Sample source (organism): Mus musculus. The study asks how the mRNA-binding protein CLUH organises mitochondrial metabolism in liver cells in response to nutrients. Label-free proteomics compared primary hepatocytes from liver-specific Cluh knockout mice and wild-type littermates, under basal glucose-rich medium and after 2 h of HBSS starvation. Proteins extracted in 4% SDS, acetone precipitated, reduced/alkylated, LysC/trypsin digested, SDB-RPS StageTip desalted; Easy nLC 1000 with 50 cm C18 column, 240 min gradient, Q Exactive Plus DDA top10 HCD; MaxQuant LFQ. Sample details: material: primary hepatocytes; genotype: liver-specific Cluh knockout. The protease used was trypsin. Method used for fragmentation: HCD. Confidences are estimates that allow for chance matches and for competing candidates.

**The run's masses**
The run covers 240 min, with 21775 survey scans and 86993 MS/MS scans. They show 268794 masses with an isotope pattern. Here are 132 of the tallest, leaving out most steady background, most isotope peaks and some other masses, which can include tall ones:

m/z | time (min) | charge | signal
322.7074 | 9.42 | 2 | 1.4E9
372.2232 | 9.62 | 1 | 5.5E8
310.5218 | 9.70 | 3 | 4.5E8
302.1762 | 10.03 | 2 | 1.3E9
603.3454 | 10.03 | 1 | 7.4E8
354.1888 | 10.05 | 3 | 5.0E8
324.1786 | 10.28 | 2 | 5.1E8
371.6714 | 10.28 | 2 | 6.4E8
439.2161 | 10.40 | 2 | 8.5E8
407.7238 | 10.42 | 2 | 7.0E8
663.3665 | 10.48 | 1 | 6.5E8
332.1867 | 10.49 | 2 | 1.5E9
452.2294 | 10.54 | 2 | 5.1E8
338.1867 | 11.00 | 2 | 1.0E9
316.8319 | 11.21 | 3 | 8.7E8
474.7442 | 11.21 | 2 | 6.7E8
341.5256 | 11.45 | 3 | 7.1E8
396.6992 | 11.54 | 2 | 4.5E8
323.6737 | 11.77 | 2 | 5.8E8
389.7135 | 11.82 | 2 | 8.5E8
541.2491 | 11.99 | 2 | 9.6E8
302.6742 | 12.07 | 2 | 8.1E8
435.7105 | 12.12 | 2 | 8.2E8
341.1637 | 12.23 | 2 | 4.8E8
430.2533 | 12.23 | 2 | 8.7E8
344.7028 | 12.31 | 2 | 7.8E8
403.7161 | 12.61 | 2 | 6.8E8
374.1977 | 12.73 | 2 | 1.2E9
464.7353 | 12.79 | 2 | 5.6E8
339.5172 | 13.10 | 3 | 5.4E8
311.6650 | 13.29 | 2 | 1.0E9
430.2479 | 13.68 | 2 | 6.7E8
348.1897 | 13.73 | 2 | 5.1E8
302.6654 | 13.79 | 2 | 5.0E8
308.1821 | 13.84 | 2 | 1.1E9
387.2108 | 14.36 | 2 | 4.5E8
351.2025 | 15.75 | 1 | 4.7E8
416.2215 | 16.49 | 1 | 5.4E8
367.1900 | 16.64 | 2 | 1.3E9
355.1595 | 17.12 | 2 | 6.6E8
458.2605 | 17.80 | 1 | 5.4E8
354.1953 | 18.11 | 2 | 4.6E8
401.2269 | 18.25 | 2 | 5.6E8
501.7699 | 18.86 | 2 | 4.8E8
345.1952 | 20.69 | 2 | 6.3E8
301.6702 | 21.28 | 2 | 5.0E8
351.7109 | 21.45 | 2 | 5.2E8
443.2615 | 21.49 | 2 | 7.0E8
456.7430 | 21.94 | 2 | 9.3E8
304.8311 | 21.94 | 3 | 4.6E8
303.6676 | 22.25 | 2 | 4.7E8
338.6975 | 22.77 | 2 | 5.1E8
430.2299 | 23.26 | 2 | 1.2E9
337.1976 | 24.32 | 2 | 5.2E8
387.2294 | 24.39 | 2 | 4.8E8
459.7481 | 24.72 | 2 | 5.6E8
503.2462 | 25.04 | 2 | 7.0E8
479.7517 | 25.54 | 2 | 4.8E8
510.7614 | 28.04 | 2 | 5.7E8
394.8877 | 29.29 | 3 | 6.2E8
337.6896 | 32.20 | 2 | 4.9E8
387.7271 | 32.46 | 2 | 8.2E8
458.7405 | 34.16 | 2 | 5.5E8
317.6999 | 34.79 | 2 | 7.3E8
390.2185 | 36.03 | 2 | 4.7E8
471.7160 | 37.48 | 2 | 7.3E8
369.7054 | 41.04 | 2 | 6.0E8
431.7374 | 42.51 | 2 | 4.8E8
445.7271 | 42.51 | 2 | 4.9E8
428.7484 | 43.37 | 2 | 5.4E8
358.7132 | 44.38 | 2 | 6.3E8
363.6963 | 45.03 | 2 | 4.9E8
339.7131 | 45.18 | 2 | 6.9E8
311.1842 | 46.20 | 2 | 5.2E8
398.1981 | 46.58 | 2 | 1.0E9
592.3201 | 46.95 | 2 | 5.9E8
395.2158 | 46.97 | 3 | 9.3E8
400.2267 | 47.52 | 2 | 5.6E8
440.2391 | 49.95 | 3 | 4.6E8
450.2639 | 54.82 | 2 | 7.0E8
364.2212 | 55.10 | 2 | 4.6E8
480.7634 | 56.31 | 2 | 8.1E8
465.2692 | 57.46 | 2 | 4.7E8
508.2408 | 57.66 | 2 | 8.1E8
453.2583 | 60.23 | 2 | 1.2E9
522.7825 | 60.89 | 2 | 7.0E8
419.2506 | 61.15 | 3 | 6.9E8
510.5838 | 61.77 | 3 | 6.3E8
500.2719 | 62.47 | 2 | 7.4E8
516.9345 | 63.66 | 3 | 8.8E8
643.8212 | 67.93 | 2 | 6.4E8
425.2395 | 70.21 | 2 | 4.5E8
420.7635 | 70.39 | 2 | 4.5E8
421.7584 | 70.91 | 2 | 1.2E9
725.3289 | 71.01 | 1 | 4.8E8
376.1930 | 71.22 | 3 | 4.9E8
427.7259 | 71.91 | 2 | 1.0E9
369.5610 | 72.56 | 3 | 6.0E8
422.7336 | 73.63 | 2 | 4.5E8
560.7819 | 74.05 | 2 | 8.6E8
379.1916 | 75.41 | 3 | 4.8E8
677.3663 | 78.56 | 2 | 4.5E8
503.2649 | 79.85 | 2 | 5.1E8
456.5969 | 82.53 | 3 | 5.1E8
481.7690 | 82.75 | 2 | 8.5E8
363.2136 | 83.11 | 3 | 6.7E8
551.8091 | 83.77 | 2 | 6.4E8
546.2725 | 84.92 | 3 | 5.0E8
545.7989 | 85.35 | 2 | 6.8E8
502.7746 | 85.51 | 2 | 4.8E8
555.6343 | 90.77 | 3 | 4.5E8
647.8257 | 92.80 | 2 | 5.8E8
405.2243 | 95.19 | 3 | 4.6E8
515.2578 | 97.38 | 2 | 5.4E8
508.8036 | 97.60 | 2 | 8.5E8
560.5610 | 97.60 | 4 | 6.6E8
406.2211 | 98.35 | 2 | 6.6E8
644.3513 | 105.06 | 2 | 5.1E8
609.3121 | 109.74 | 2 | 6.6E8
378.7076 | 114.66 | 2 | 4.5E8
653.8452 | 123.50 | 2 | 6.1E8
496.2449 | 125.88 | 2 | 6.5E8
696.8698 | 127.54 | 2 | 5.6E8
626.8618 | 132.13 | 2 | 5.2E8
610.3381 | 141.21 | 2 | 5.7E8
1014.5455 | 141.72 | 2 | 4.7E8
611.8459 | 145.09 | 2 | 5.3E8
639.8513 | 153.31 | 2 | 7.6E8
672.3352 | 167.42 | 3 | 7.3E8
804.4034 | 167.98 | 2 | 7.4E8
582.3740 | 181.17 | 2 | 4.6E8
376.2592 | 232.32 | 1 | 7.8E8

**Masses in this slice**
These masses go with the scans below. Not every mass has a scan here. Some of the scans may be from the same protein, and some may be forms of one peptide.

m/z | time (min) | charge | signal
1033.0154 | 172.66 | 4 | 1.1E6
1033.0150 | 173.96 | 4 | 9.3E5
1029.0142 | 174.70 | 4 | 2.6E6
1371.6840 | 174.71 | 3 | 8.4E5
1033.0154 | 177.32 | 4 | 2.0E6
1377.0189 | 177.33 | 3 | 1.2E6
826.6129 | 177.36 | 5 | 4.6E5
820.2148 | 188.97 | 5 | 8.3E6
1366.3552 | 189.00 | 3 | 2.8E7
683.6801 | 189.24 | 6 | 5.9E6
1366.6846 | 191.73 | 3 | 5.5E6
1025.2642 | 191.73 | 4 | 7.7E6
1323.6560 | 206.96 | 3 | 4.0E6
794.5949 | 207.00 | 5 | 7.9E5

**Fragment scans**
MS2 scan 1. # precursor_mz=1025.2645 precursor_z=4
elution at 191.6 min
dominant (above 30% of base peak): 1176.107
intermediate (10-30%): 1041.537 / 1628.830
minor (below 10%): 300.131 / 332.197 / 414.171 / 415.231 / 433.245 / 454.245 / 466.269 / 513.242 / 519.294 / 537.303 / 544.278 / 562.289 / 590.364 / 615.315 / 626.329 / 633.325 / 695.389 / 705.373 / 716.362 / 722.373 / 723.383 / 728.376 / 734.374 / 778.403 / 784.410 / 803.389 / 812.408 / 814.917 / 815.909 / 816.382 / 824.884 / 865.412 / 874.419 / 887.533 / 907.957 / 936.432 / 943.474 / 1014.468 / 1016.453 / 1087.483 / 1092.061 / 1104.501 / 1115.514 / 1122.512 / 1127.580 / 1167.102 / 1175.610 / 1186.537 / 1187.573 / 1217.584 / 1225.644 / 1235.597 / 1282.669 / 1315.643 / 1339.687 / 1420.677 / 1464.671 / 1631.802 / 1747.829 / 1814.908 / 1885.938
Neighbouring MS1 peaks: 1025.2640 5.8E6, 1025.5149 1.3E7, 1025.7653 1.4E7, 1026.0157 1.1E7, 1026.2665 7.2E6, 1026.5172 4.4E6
Interpretation: LFATEATSDWLNANNVPATPVAWPSQEGQ(deam)NPSLSSIRK
Probability: 35%
Other candidates: LFATEATSDWLNANNVPATPVAWPSQ(deam)EGQNPSLSSIRK (confidence 30%); LFATEATSDWLNANNVPATPVAWPSQEGQN(deam)PSLSSIRK (confidence 30%)
The site of the modification is ambiguous.
From: Carbamoyl-phosphate synthase [ammonia], mitochondrial (Cps1, Q8C196)
Peak annotations for the first candidate: 300.131 internal NAN; 332.197 b(3); 414.171 internal NANN; 415.231 b(4)-H2O; 433.245 b(4); 454.245 internal PVAW; 466.269 internal PATPV; 537.303 internal PATPVA; 544.278 b(5)-H2O; 562.289 b(5); 590.364 y(5); 615.315 b(6)-H2O; 633.325 b(6); 716.362 b(7)-H2O; 728.376 y(20)(3+); 734.374 b(7); 784.410 y(22)(3+); 803.389 b(8)-H2O; 814.917 y(15)(2+); 887.533 y(8); 907.957 y(16)(2+); 936.432 b(9); 943.474 y(17)(2+); 1041.537 y(19)(2+); 1092.061 y(20)(2+); 1104.501 b(10)-H2O; 1122.512 b(10); 1127.580 y(21)(2+); 1167.102 y(22)-H2O(2+); 1176.107 y(22)(2+); 1217.584 b(11)-H2O; 1225.644 y(23)(2+); 1235.597 b(11); 1282.669 y(24)(2+); 1339.687 y(25)(2+); 1420.677 b(13); 1628.830 y(15); 1747.829 b(16); 1814.908 y(16); 1885.938 y(17)

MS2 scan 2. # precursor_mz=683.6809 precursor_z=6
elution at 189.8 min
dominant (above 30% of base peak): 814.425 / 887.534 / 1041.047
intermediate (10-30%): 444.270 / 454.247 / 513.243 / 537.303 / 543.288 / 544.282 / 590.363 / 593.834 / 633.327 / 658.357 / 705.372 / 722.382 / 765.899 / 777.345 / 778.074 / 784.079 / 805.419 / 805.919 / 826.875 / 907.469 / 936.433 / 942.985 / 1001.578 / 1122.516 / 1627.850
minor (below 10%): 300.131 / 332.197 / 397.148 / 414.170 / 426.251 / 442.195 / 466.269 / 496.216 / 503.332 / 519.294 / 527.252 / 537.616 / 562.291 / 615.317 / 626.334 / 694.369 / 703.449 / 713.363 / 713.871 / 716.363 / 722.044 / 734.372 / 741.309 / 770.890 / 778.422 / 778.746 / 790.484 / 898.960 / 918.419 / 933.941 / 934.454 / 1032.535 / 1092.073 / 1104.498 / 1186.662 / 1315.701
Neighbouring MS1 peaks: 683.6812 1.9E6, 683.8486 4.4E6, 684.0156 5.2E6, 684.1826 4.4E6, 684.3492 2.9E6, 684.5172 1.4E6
Interpretation: LFATEATSDWLNANNVPATPVAWPSQEGQNPSLSSIRK
Probability: 99%
Other candidates: none
From: Carbamoyl-phosphate synthase [ammonia], mitochondrial (Cps1, Q8C196)
Peak annotations: 300.131 internal NAN; 332.197 b(3); 442.195 internal PSQE; 444.270 y(8)(2+); 454.247 internal PVAW; 466.269 internal PATPV; 503.332 y(4); 537.303 internal PATPVA; 543.288 y(15)(3+); 544.282 b(5)-H2O; 562.291 b(5); 590.363 y(5); 593.834 y(11)(2+); 615.317 b(6)-H2O; 633.327 b(6); 658.357 y(12)(2+); 694.369 y(19)(3+); 703.449 y(6); 713.871 y(13)-NH3(2+); 716.363 b(7)-H2O; 722.382 y(13)(2+); 734.372 b(7); 765.899 y(14)(2+); 784.079 y(22)(3+); 790.484 y(7); 805.419 y(15)-H2O(2+); 805.919 y(15)-NH3(2+); 814.425 y(15)(2+); 887.534 y(8); 898.960 y(16)-NH3(2+); 907.469 y(16)(2+); 918.419 b(9)-H2O; 936.433 b(9); 942.985 y(17)(2+); 1001.578 y(9); 1032.535 y(19)-NH3(2+); 1041.047 y(19)(2+); 1104.498 b(10)-H2O; 1122.516 b(10); 1186.662 y(11); 1315.701 y(12); 1627.850 y(15)

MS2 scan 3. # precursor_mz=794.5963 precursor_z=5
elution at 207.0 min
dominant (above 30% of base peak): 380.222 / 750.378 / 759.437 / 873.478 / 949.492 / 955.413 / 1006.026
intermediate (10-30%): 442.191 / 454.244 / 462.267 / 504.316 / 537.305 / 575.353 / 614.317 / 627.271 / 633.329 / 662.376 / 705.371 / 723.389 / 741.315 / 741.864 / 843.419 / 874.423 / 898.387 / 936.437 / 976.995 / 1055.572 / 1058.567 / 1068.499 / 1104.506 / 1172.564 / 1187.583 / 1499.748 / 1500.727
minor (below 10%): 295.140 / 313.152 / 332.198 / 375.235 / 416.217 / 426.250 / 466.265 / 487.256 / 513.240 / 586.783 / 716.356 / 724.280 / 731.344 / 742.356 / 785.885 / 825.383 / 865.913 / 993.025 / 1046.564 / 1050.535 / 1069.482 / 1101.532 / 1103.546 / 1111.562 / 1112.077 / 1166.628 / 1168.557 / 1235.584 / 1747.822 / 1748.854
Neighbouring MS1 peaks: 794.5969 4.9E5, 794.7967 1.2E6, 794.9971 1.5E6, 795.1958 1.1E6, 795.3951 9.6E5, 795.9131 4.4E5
Compared with scan 2, this peptide measures about 128.10 Da lighter. Recurring here: scan 2's b(3), b(6) and b(9). Shifted by that mass: that scan's y(4) to 375.235 (y(3) here), y(5) to 462.267 (y(4) here), y(6) to 575.353 (y(5) here), y(7) to 662.376 (y(6) here), y(8) to 759.437 (y(7) here).
Interpretation: LFATEATSDWLNANNVPATPVAWPSQEGQNPSLSSIR
Probability: 90%
Other candidates: none
From: Carbamoyl-phosphate synthase [ammonia], mitochondrial (Cps1, Q8C196)
Peak annotations: 295.140 internal PSQ-H2O; 313.152 internal PSQ; 332.198 b(3); 375.235 y(3); 380.222 y(7)(2+); 442.191 internal PSQE; 454.244 internal PVAW; 462.267 y(4); 466.265 internal PATPV; 537.305 internal PATPVA; 575.353 y(5); 627.271 internal PSQEGQ; 633.329 b(6); 662.376 y(6); 716.356 b(7)-H2O; 741.864 y(14)-NH3(2+); 750.378 y(14)(2+); 759.437 y(7); 843.419 y(15)(2+); 873.478 y(8); 936.437 b(9); 976.995 y(18)(2+); 1058.567 y(10); 1104.506 b(10)-H2O; 1111.562 y(21)(2+); 1235.584 b(11); 1499.748 y(14); 1747.822 b(16)

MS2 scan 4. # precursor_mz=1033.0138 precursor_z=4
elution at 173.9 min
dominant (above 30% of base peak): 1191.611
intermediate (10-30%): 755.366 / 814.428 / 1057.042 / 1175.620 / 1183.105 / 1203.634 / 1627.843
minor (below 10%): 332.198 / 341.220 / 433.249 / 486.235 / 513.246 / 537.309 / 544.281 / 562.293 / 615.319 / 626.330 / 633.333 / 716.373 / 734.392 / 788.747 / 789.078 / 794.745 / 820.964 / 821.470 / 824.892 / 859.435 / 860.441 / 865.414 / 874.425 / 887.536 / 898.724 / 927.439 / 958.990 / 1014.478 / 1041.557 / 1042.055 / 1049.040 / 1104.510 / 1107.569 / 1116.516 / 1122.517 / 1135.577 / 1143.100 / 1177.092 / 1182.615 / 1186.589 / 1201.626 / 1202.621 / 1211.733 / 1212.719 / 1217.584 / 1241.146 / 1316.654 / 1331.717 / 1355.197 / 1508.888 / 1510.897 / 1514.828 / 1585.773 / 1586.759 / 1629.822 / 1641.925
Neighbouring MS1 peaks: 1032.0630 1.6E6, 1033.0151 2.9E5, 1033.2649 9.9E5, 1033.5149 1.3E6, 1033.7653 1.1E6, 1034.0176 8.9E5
Interpretation: LFATEATSDWLNANNVPATPVAW(diox)PSQEGQNPSLSSIRK
Probability: 40%
Other candidates: none
From: Carbamoyl-phosphate synthase [ammonia], mitochondrial (Cps1, Q8C196), if the peptide is right
Peak annotations: 332.198 b(3); 433.249 b(4); 486.235 internal PVAW(diox); 537.309 internal PATPVA; 544.281 b(5)-H2O; 562.293 b(5); 615.319 b(6)-H2O; 633.333 b(6); 716.373 b(7)-H2O; 794.745 y(22)(3+); 814.428 y(15)(2+); 887.536 y(8); 958.990 y(17)(2+); 1057.042 y(19)(2+); 1104.510 b(10)-H2O; 1107.569 y(20)(2+); 1122.517 b(10); 1143.100 y(21)(2+); 1182.615 y(22)-H2O(2+); 1183.105 y(22)-NH3(2+); 1191.611 y(22)(2+); 1217.584 b(11)-H2O; 1241.146 y(23)(2+); 1355.197 y(25)(2+); 1627.843 y(15)

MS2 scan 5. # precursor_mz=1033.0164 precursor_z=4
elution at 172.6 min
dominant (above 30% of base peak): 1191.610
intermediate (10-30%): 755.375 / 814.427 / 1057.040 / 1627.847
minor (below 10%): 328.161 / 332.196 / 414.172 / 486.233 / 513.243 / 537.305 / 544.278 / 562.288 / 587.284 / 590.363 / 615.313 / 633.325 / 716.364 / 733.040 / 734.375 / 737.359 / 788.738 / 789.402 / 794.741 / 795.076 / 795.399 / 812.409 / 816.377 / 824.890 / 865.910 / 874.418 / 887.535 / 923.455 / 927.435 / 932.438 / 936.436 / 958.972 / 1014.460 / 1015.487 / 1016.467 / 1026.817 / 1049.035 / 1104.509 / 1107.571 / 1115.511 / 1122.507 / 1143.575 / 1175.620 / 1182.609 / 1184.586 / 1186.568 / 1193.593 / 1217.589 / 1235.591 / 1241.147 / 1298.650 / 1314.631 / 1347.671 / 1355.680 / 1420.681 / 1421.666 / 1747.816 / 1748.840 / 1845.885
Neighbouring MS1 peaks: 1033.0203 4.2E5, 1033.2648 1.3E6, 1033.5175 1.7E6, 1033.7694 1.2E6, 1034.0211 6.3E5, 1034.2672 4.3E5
Interpretation: LFATEATSDWLNANNVPATPVAW(diox)PSQEGQNPSLSSIRK
Probability: 40%
Other candidates: none
From: Carbamoyl-phosphate synthase [ammonia], mitochondrial (Cps1, Q8C196), if the peptide is right
Peak annotations: 328.161 internal NNV; 332.196 b(3); 414.172 internal NANN; 486.233 internal PVAW(diox); 537.305 internal PATPVA; 544.278 b(5)-H2O; 562.288 b(5); 590.363 y(5); 615.313 b(6)-H2O; 633.325 b(6); 716.364 b(7)-H2O; 734.375 b(7); 794.741 y(22)(3+); 795.076 y(22)(3+) M+1; 814.427 y(15)(2+); 887.535 y(8); 923.455 y(16)(2+); 936.436 b(9); 958.972 y(17)(2+); 1057.040 y(19)(2+); 1104.509 b(10)-H2O; 1107.571 y(20)(2+); 1122.507 b(10); 1182.609 y(22)-H2O(2+); 1191.610 y(22)(2+); 1217.589 b(11)-H2O; 1235.591 b(11); 1241.147 y(23)(2+); 1298.650 y(12)-NH3; 1420.681 b(13); 1627.847 y(15); 1747.816 b(16); 1748.840 y(32)(2+); 1845.885 y(16)

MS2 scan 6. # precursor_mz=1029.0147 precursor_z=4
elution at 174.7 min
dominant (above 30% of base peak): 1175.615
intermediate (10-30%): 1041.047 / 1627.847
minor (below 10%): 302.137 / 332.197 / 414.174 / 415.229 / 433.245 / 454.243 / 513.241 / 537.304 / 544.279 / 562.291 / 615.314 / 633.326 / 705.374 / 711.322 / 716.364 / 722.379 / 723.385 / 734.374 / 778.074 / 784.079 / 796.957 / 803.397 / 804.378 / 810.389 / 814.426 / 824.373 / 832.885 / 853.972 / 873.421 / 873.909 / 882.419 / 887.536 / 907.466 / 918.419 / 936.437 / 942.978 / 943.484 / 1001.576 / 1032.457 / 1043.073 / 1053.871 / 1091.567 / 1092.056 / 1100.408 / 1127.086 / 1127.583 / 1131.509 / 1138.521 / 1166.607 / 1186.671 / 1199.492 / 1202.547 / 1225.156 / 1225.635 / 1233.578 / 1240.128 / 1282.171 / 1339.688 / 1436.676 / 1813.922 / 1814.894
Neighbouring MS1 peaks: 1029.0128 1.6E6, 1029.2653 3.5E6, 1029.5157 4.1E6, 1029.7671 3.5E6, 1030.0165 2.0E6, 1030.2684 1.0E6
Compared with scan 2, the neutral mass is about 15.99 Da heavier. Recurring here: that scan's y(11), y(13)(2+), y(15), y(15)(2+), y(16)(2+), y(17)(2+), y(19)(2+) and y(22)(3+). Shifted by that mass: scan 2's b(10) to 1138.521.
Interpretation: LFATEATSDW(ox)LNANNVPATPVAWPSQEGQNPSLSSIRK
Probability: 90%
Other candidates: none
From: Carbamoyl-phosphate synthase [ammonia], mitochondrial (Cps1, Q8C196)
Peak annotations: 302.137 internal ATE; 332.197 b(3); 414.174 internal NANN; 433.245 b(4); 454.243 internal PVAW; 537.304 internal PATPVA; 544.279 b(5)-H2O; 562.291 b(5); 615.314 b(6)-H2O; 633.326 b(6); 716.364 b(7)-H2O; 722.379 y(13)(2+); 734.374 b(7); 784.079 y(22)(3+); 803.397 b(8)-H2O; 814.426 y(15)(2+); 887.536 y(8); 907.466 y(16)(2+); 918.419 b(9)-H2O; 936.437 b(9); 942.978 y(17)(2+); 943.484 y(17)(2+) M+1; 1001.576 y(9); 1041.047 y(19)(2+); 1091.567 y(20)(2+); 1127.086 y(21)(2+); 1127.583 y(21)(2+) M+1; 1138.521 b(10); 1166.607 y(22)-H2O(2+); 1175.615 y(22)(2+); 1186.671 y(11); 1225.156 y(23)(2+); 1233.578 b(11)-H2O; 1282.171 y(24)(2+); 1436.676 b(13); 1627.847 y(15); 1813.922 y(16)

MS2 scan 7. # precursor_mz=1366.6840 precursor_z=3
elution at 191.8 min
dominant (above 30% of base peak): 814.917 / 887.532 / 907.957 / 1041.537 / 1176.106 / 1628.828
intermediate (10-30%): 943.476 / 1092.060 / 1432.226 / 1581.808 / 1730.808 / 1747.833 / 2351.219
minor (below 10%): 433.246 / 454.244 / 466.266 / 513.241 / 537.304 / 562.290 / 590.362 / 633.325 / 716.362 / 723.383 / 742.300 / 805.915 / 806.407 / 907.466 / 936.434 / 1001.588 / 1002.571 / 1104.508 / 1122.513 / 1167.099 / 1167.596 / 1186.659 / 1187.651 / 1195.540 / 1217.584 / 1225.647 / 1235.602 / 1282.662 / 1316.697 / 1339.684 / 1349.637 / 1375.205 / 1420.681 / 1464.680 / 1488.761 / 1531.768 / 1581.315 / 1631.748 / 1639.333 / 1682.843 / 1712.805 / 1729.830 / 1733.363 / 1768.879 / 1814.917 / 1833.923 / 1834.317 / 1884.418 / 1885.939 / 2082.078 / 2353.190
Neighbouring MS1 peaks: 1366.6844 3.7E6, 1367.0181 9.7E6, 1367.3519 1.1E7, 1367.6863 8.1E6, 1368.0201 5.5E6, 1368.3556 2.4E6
Interpretation: LFATEATSDWLNANNVPATPVAWPSQEGQN(deam)PSLSSIRK
Probability: 50%
Other candidates: LFATEATSDWLNANNVPATPVAWPSQEGQ(deam)NPSLSSIRK (confidence 30%); LFATEATSDWLNANNVPATPVAWPSQ(deam)EGQNPSLSSIRK (confidence 15%)
The site of the modification is ambiguous.
From: Carbamoyl-phosphate synthase [ammonia], mitochondrial (Cps1, Q8C196)
Peak annotations for the first candidate: 433.246 b(4); 454.244 internal PVAW; 466.266 internal PATPV; 537.304 internal PATPVA; 562.290 b(5); 590.362 y(5); 633.325 b(6); 716.362 b(7)-H2O; 805.915 y(15)-H2O(2+); 806.407 y(15)-NH3(2+); 814.917 y(15)(2+); 887.532 y(8); 907.957 y(16)(2+); 936.434 b(9); 943.476 y(17)(2+); 1002.571 y(9); 1041.537 y(19)(2+); 1092.060 y(20)(2+); 1104.508 b(10)-H2O; 1122.513 b(10); 1167.099 y(22)-H2O(2+); 1167.596 y(22)-NH3(2+); 1176.106 y(22)(2+); 1187.651 y(11); 1217.584 b(11)-H2O; 1225.647 y(23)(2+); 1235.602 b(11); 1282.662 y(24)(2+); 1316.697 y(12); 1339.684 y(25)(2+); 1349.637 b(12); 1375.205 y(26)(2+); 1420.681 b(13); 1432.226 y(27)(2+); 1488.761 y(28)(2+); 1531.768 y(14); 1581.808 y(29)(2+); 1628.828 y(15); 1631.748 b(15)-NH3; 1639.333 y(30)(2+); 1682.843 y(31)(2+); 1729.830 b(16)-H2O; 1730.808 b(16)-NH3; 1733.363 y(32)(2+); 1747.833 b(16); 1768.879 y(33)(2+); 1814.917 y(16); 1885.939 y(17); 2082.078 y(19); 2351.219 y(22)

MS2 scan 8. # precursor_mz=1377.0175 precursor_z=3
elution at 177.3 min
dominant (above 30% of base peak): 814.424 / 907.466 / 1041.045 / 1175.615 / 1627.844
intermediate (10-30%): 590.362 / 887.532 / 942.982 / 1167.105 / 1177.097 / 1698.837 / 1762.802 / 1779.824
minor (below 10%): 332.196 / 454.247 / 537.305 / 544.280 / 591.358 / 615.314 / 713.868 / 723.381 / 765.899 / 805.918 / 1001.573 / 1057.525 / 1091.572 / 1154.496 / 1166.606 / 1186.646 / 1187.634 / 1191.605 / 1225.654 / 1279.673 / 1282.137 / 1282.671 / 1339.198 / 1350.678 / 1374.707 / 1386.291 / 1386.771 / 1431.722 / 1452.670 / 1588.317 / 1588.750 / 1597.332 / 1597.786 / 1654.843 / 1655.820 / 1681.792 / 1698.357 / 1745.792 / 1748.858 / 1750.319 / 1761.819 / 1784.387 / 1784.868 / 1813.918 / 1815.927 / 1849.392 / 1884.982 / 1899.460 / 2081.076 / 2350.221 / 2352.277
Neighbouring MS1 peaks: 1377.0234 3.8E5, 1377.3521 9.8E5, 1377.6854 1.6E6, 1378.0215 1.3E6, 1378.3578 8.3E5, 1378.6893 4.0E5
Compared with scan 2, this peptide measures about 31.99 Da heavier. The peaks in common include that scan's y(9), y(11), y(14)(2+), y(15), y(15)(2+), y(16)(2+), y(17)(2+) and y(19)(2+). Shifted by that mass: scan 2's b(10) to 1154.496.
Interpretation: LFATEATSDW(diox)LNANNVPATPVAWPSQEGQNPSLSSIRK
Probability: 90%
Other candidates: none
From: Carbamoyl-phosphate synthase [ammonia], mitochondrial (Cps1, Q8C196)
Peak annotations: 332.196 b(3); 454.247 internal PVAW; 537.305 internal PATPVA; 544.280 b(5)-H2O; 590.362 y(5); 615.314 b(6)-H2O; 713.868 y(13)-NH3(2+); 765.899 y(14)(2+); 805.918 y(15)-NH3(2+); 814.424 y(15)(2+); 887.532 y(8); 907.466 y(16)(2+); 942.982 y(17)(2+); 1001.573 y(9); 1041.045 y(19)(2+); 1091.572 y(20)(2+); 1154.496 b(10); 1166.606 y(22)-H2O(2+); 1167.105 y(22)-NH3(2+); 1175.615 y(22)(2+); 1186.646 y(11); 1339.198 y(25)(2+); 1374.707 y(26)(2+); 1431.722 y(27)(2+); 1452.670 b(13); 1588.317 y(29)-H2O(2+); 1597.332 y(29)(2+); 1627.844 y(15); 1654.843 y(30)(2+); 1698.357 y(31)(2+); 1748.858 y(32)(2+); 1761.819 b(16)-H2O; 1762.802 b(16)-NH3; 1779.824 b(16); 1784.387 y(33)(2+); 1813.918 y(16); 1884.982 y(17); 2081.076 y(19); 2350.221 y(22)

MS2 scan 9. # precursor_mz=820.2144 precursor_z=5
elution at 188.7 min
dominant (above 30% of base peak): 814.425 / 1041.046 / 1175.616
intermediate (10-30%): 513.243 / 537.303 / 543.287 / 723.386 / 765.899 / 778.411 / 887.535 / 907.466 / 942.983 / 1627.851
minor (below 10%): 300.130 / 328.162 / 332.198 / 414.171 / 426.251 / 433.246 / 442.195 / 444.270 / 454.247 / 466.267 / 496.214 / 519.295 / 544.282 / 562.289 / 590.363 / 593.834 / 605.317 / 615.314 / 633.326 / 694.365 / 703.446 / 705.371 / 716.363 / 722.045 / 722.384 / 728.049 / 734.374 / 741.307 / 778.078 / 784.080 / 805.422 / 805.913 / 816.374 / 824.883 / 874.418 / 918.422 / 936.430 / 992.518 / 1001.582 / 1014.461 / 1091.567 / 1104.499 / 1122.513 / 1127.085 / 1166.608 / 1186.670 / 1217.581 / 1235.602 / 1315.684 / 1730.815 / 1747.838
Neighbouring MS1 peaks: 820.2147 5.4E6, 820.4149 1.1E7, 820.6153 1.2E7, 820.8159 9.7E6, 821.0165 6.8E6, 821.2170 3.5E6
Same neutral mass as scan 2, in a different charge state. Shared peaks include scan 2's y(15), y(15)(2+), y(15)(3+), y(16)(2+), y(17)(2+), y(19)(2+), y(19)(3+) and y(22)(3+).
Interpretation: LFATEATSDWLNANNVPATPVAWPSQEGQNPSLSSIRK
Probability: 99%
Other candidates: none
From: Carbamoyl-phosphate synthase [ammonia], mitochondrial (Cps1, Q8C196)
Peak annotations: 300.130 internal NAN; 328.162 internal NNV; 332.198 b(3); 414.171 internal NANN; 433.246 b(4); 442.195 internal PSQE; 444.270 y(8)(2+); 454.247 internal PVAW; 466.267 internal PATPV; 537.303 internal PATPVA; 543.287 y(15)(3+); 544.282 b(5)-H2O; 562.289 b(5); 590.363 y(5); 593.834 y(11)(2+); 605.317 y(16)(3+); 615.314 b(6)-H2O; 633.326 b(6); 694.365 y(19)(3+); 703.446 y(6); 716.363 b(7)-H2O; 722.384 y(13)(2+); 728.049 y(20)(3+); 734.374 b(7); 765.899 y(14)(2+); 784.080 y(22)(3+); 805.422 y(15)-H2O(2+); 805.913 y(15)-NH3(2+); 814.425 y(15)(2+); 887.535 y(8); 907.466 y(16)(2+); 918.422 b(9)-H2O; 936.430 b(9); 942.983 y(17)(2+); 992.518 y(18)(2+); 1001.582 y(9); 1041.046 y(19)(2+); 1091.567 y(20)(2+); 1104.499 b(10)-H2O; 1122.513 b(10); 1127.085 y(21)(2+); 1166.608 y(22)-H2O(2+); 1175.616 y(22)(2+); 1217.581 b(11)-H2O; 1235.602 b(11); 1627.851 y(15); 1730.815 b(16)-NH3; 1747.838 b(16)

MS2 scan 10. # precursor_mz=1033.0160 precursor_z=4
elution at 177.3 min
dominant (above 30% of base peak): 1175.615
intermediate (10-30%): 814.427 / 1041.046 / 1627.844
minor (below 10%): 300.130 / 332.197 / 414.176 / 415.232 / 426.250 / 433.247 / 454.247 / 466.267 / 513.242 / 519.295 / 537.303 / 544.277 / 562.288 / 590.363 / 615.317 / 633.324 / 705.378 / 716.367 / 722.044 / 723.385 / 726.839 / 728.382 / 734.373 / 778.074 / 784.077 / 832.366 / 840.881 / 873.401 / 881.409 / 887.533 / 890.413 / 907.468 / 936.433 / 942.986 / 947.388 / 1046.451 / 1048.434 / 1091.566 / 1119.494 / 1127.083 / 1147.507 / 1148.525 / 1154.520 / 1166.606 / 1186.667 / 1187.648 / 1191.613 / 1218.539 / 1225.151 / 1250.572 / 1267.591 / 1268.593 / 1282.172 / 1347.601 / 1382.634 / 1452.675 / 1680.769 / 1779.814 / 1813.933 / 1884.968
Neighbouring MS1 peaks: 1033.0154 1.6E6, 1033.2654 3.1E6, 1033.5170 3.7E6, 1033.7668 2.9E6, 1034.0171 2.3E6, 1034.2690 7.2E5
The same neutral mass as scan 8, in a different charge state and at about the same time. The peaks in common include that scan's y(15)(2+), y(16), y(16)(2+), y(17), y(17)(2+), y(19)(2+), y(20)(2+) and y(22)(2+).
Interpretation: LFATEATSDW(diox)LNANNVPATPVAWPSQEGQNPSLSSIRK
Probability: 90%
Other candidates: none
From: Carbamoyl-phosphate synthase [ammonia], mitochondrial (Cps1, Q8C196)
Peak annotations: 300.130 internal NAN; 332.197 b(3); 414.176 internal NANN; 415.232 b(4)-H2O; 433.247 b(4); 454.247 internal PVAW; 466.267 internal PATPV; 537.303 internal PATPVA; 544.277 b(5)-H2O; 562.288 b(5); 590.363 y(5); 615.317 b(6)-H2O; 633.324 b(6); 716.367 b(7)-H2O; 734.373 b(7); 784.077 y(22)(3+); 814.427 y(15)(2+); 887.533 y(8); 907.468 y(16)(2+); 936.433 b(9); 942.986 y(17)(2+); 1041.046 y(19)(2+); 1091.566 y(20)(2+); 1127.083 y(21)(2+); 1154.520 b(10); 1166.606 y(22)-H2O(2+); 1175.615 y(22)(2+); 1186.667 y(11); 1225.151 y(23)(2+); 1267.591 b(11); 1282.172 y(24)(2+); 1452.675 b(13); 1627.844 y(15); 1680.769 b(15); 1779.814 b(16); 1813.933 y(16); 1884.968 y(17)

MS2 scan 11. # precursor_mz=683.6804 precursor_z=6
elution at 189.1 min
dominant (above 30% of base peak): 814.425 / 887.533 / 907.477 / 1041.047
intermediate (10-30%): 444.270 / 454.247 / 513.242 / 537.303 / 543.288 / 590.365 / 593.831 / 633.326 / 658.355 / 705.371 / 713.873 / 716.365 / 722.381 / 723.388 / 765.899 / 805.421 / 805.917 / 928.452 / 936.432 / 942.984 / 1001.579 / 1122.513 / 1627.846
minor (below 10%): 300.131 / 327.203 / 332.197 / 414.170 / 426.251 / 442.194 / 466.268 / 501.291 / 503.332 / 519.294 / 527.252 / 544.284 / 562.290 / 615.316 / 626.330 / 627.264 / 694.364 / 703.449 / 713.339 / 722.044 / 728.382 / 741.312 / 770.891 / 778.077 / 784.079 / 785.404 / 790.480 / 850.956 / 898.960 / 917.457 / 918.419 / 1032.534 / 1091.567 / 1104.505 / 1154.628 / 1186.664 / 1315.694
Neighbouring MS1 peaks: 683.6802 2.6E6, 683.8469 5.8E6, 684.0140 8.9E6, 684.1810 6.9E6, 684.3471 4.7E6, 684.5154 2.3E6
Same precursor as scan 2. Recurring here: scan 2's y(14)(2+), y(15), y(15)(2+), y(15)(3+), y(17)(2+), y(19)(2+), y(19)(3+) and y(22)(3+).
Interpretation: LFATEATSDWLNANNVPATPVAWPSQEGQNPSLSSIRK
Probability: 99%
Other candidates: none
From: Carbamoyl-phosphate synthase [ammonia], mitochondrial (Cps1, Q8C196)
Peak annotations: 300.131 internal NAN; 332.197 b(3); 442.194 internal PSQE; 444.270 y(8)(2+); 454.247 internal PVAW; 466.268 internal PATPV; 501.291 y(9)(2+); 503.332 y(4); 537.303 internal PATPVA; 543.288 y(15)(3+); 562.290 b(5); 590.365 y(5); 593.831 y(11)(2+); 615.316 b(6)-H2O; 633.326 b(6); 658.355 y(12)(2+); 694.364 y(19)(3+); 703.449 y(6); 713.873 y(13)-NH3(2+); 716.365 b(7)-H2O; 722.381 y(13)(2+); 765.899 y(14)(2+); 784.079 y(22)(3+); 790.480 y(7); 805.421 y(15)-H2O(2+); 805.917 y(15)-NH3(2+); 814.425 y(15)(2+); 887.533 y(8); 898.960 y(16)-NH3(2+); 918.419 b(9)-H2O; 936.432 b(9); 942.984 y(17)(2+); 1001.579 y(9); 1032.534 y(19)-NH3(2+); 1041.047 y(19)(2+); 1091.567 y(20)(2+); 1104.505 b(10)-H2O; 1122.513 b(10); 1186.664 y(11); 1315.694 y(12); 1627.846 y(15)

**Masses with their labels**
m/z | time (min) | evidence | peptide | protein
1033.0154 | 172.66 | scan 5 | LFATEATSDWLNANNVPATPVAW(diox)PSQEGQNPSLSSIRK (only a guess) | Cps1, if the peptide is right
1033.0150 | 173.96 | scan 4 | LFATEATSDWLNANNVPATPVAW(diox)PSQEGQNPSLSSIRK (only a guess) | Cps1, if the peptide is right
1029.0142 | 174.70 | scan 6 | LFATEATSDW(ox)LNANNVPATPVAWPSQEGQNPSLSSIRK | Cps1
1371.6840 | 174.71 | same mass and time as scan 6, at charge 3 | LFATEATSDW(ox)LNANNVPATPVAWPSQEGQNPSLSSIRK | Cps1
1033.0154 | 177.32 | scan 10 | LFATEATSDW(diox)LNANNVPATPVAWPSQEGQNPSLSSIRK | Cps1
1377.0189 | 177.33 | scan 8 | LFATEATSDW(diox)LNANNVPATPVAWPSQEGQNPSLSSIRK | Cps1
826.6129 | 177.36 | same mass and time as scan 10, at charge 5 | LFATEATSDW(diox)LNANNVPATPVAWPSQEGQNPSLSSIRK | Cps1
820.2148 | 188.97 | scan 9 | LFATEATSDWLNANNVPATPVAWPSQEGQNPSLSSIRK | Cps1
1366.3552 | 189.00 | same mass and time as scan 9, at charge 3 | LFATEATSDWLNANNVPATPVAWPSQEGQNPSLSSIRK | Cps1
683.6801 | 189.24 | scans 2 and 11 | LFATEATSDWLNANNVPATPVAWPSQEGQNPSLSSIRK | Cps1
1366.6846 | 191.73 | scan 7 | LFATEATSDWLNANNVPATPVAWPSQEGQN(deam)PSLSSIRK (site uncertain) | Cps1
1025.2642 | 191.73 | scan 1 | LFATEATSDWLNANNVPATPVAWPSQEGQ(deam)NPSLSSIRK (site uncertain) | Cps1
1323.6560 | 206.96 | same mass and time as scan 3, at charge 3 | LFATEATSDWLNANNVPATPVAWPSQEGQNPSLSSIR | Cps1
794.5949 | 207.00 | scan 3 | LFATEATSDWLNANNVPATPVAWPSQEGQNPSLSSIR | Cps1

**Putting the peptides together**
- Scans 1, 2, 3, 6, 7, 8, 9, 10 and 11: 2 peptides of Carbamoyl-phosphate synthase [ammonia], mitochondrial (Cps1, Q8C196). These scans cover residues 1388-1425 of its 1500 residues. Scans 4 and 5 may belong here too.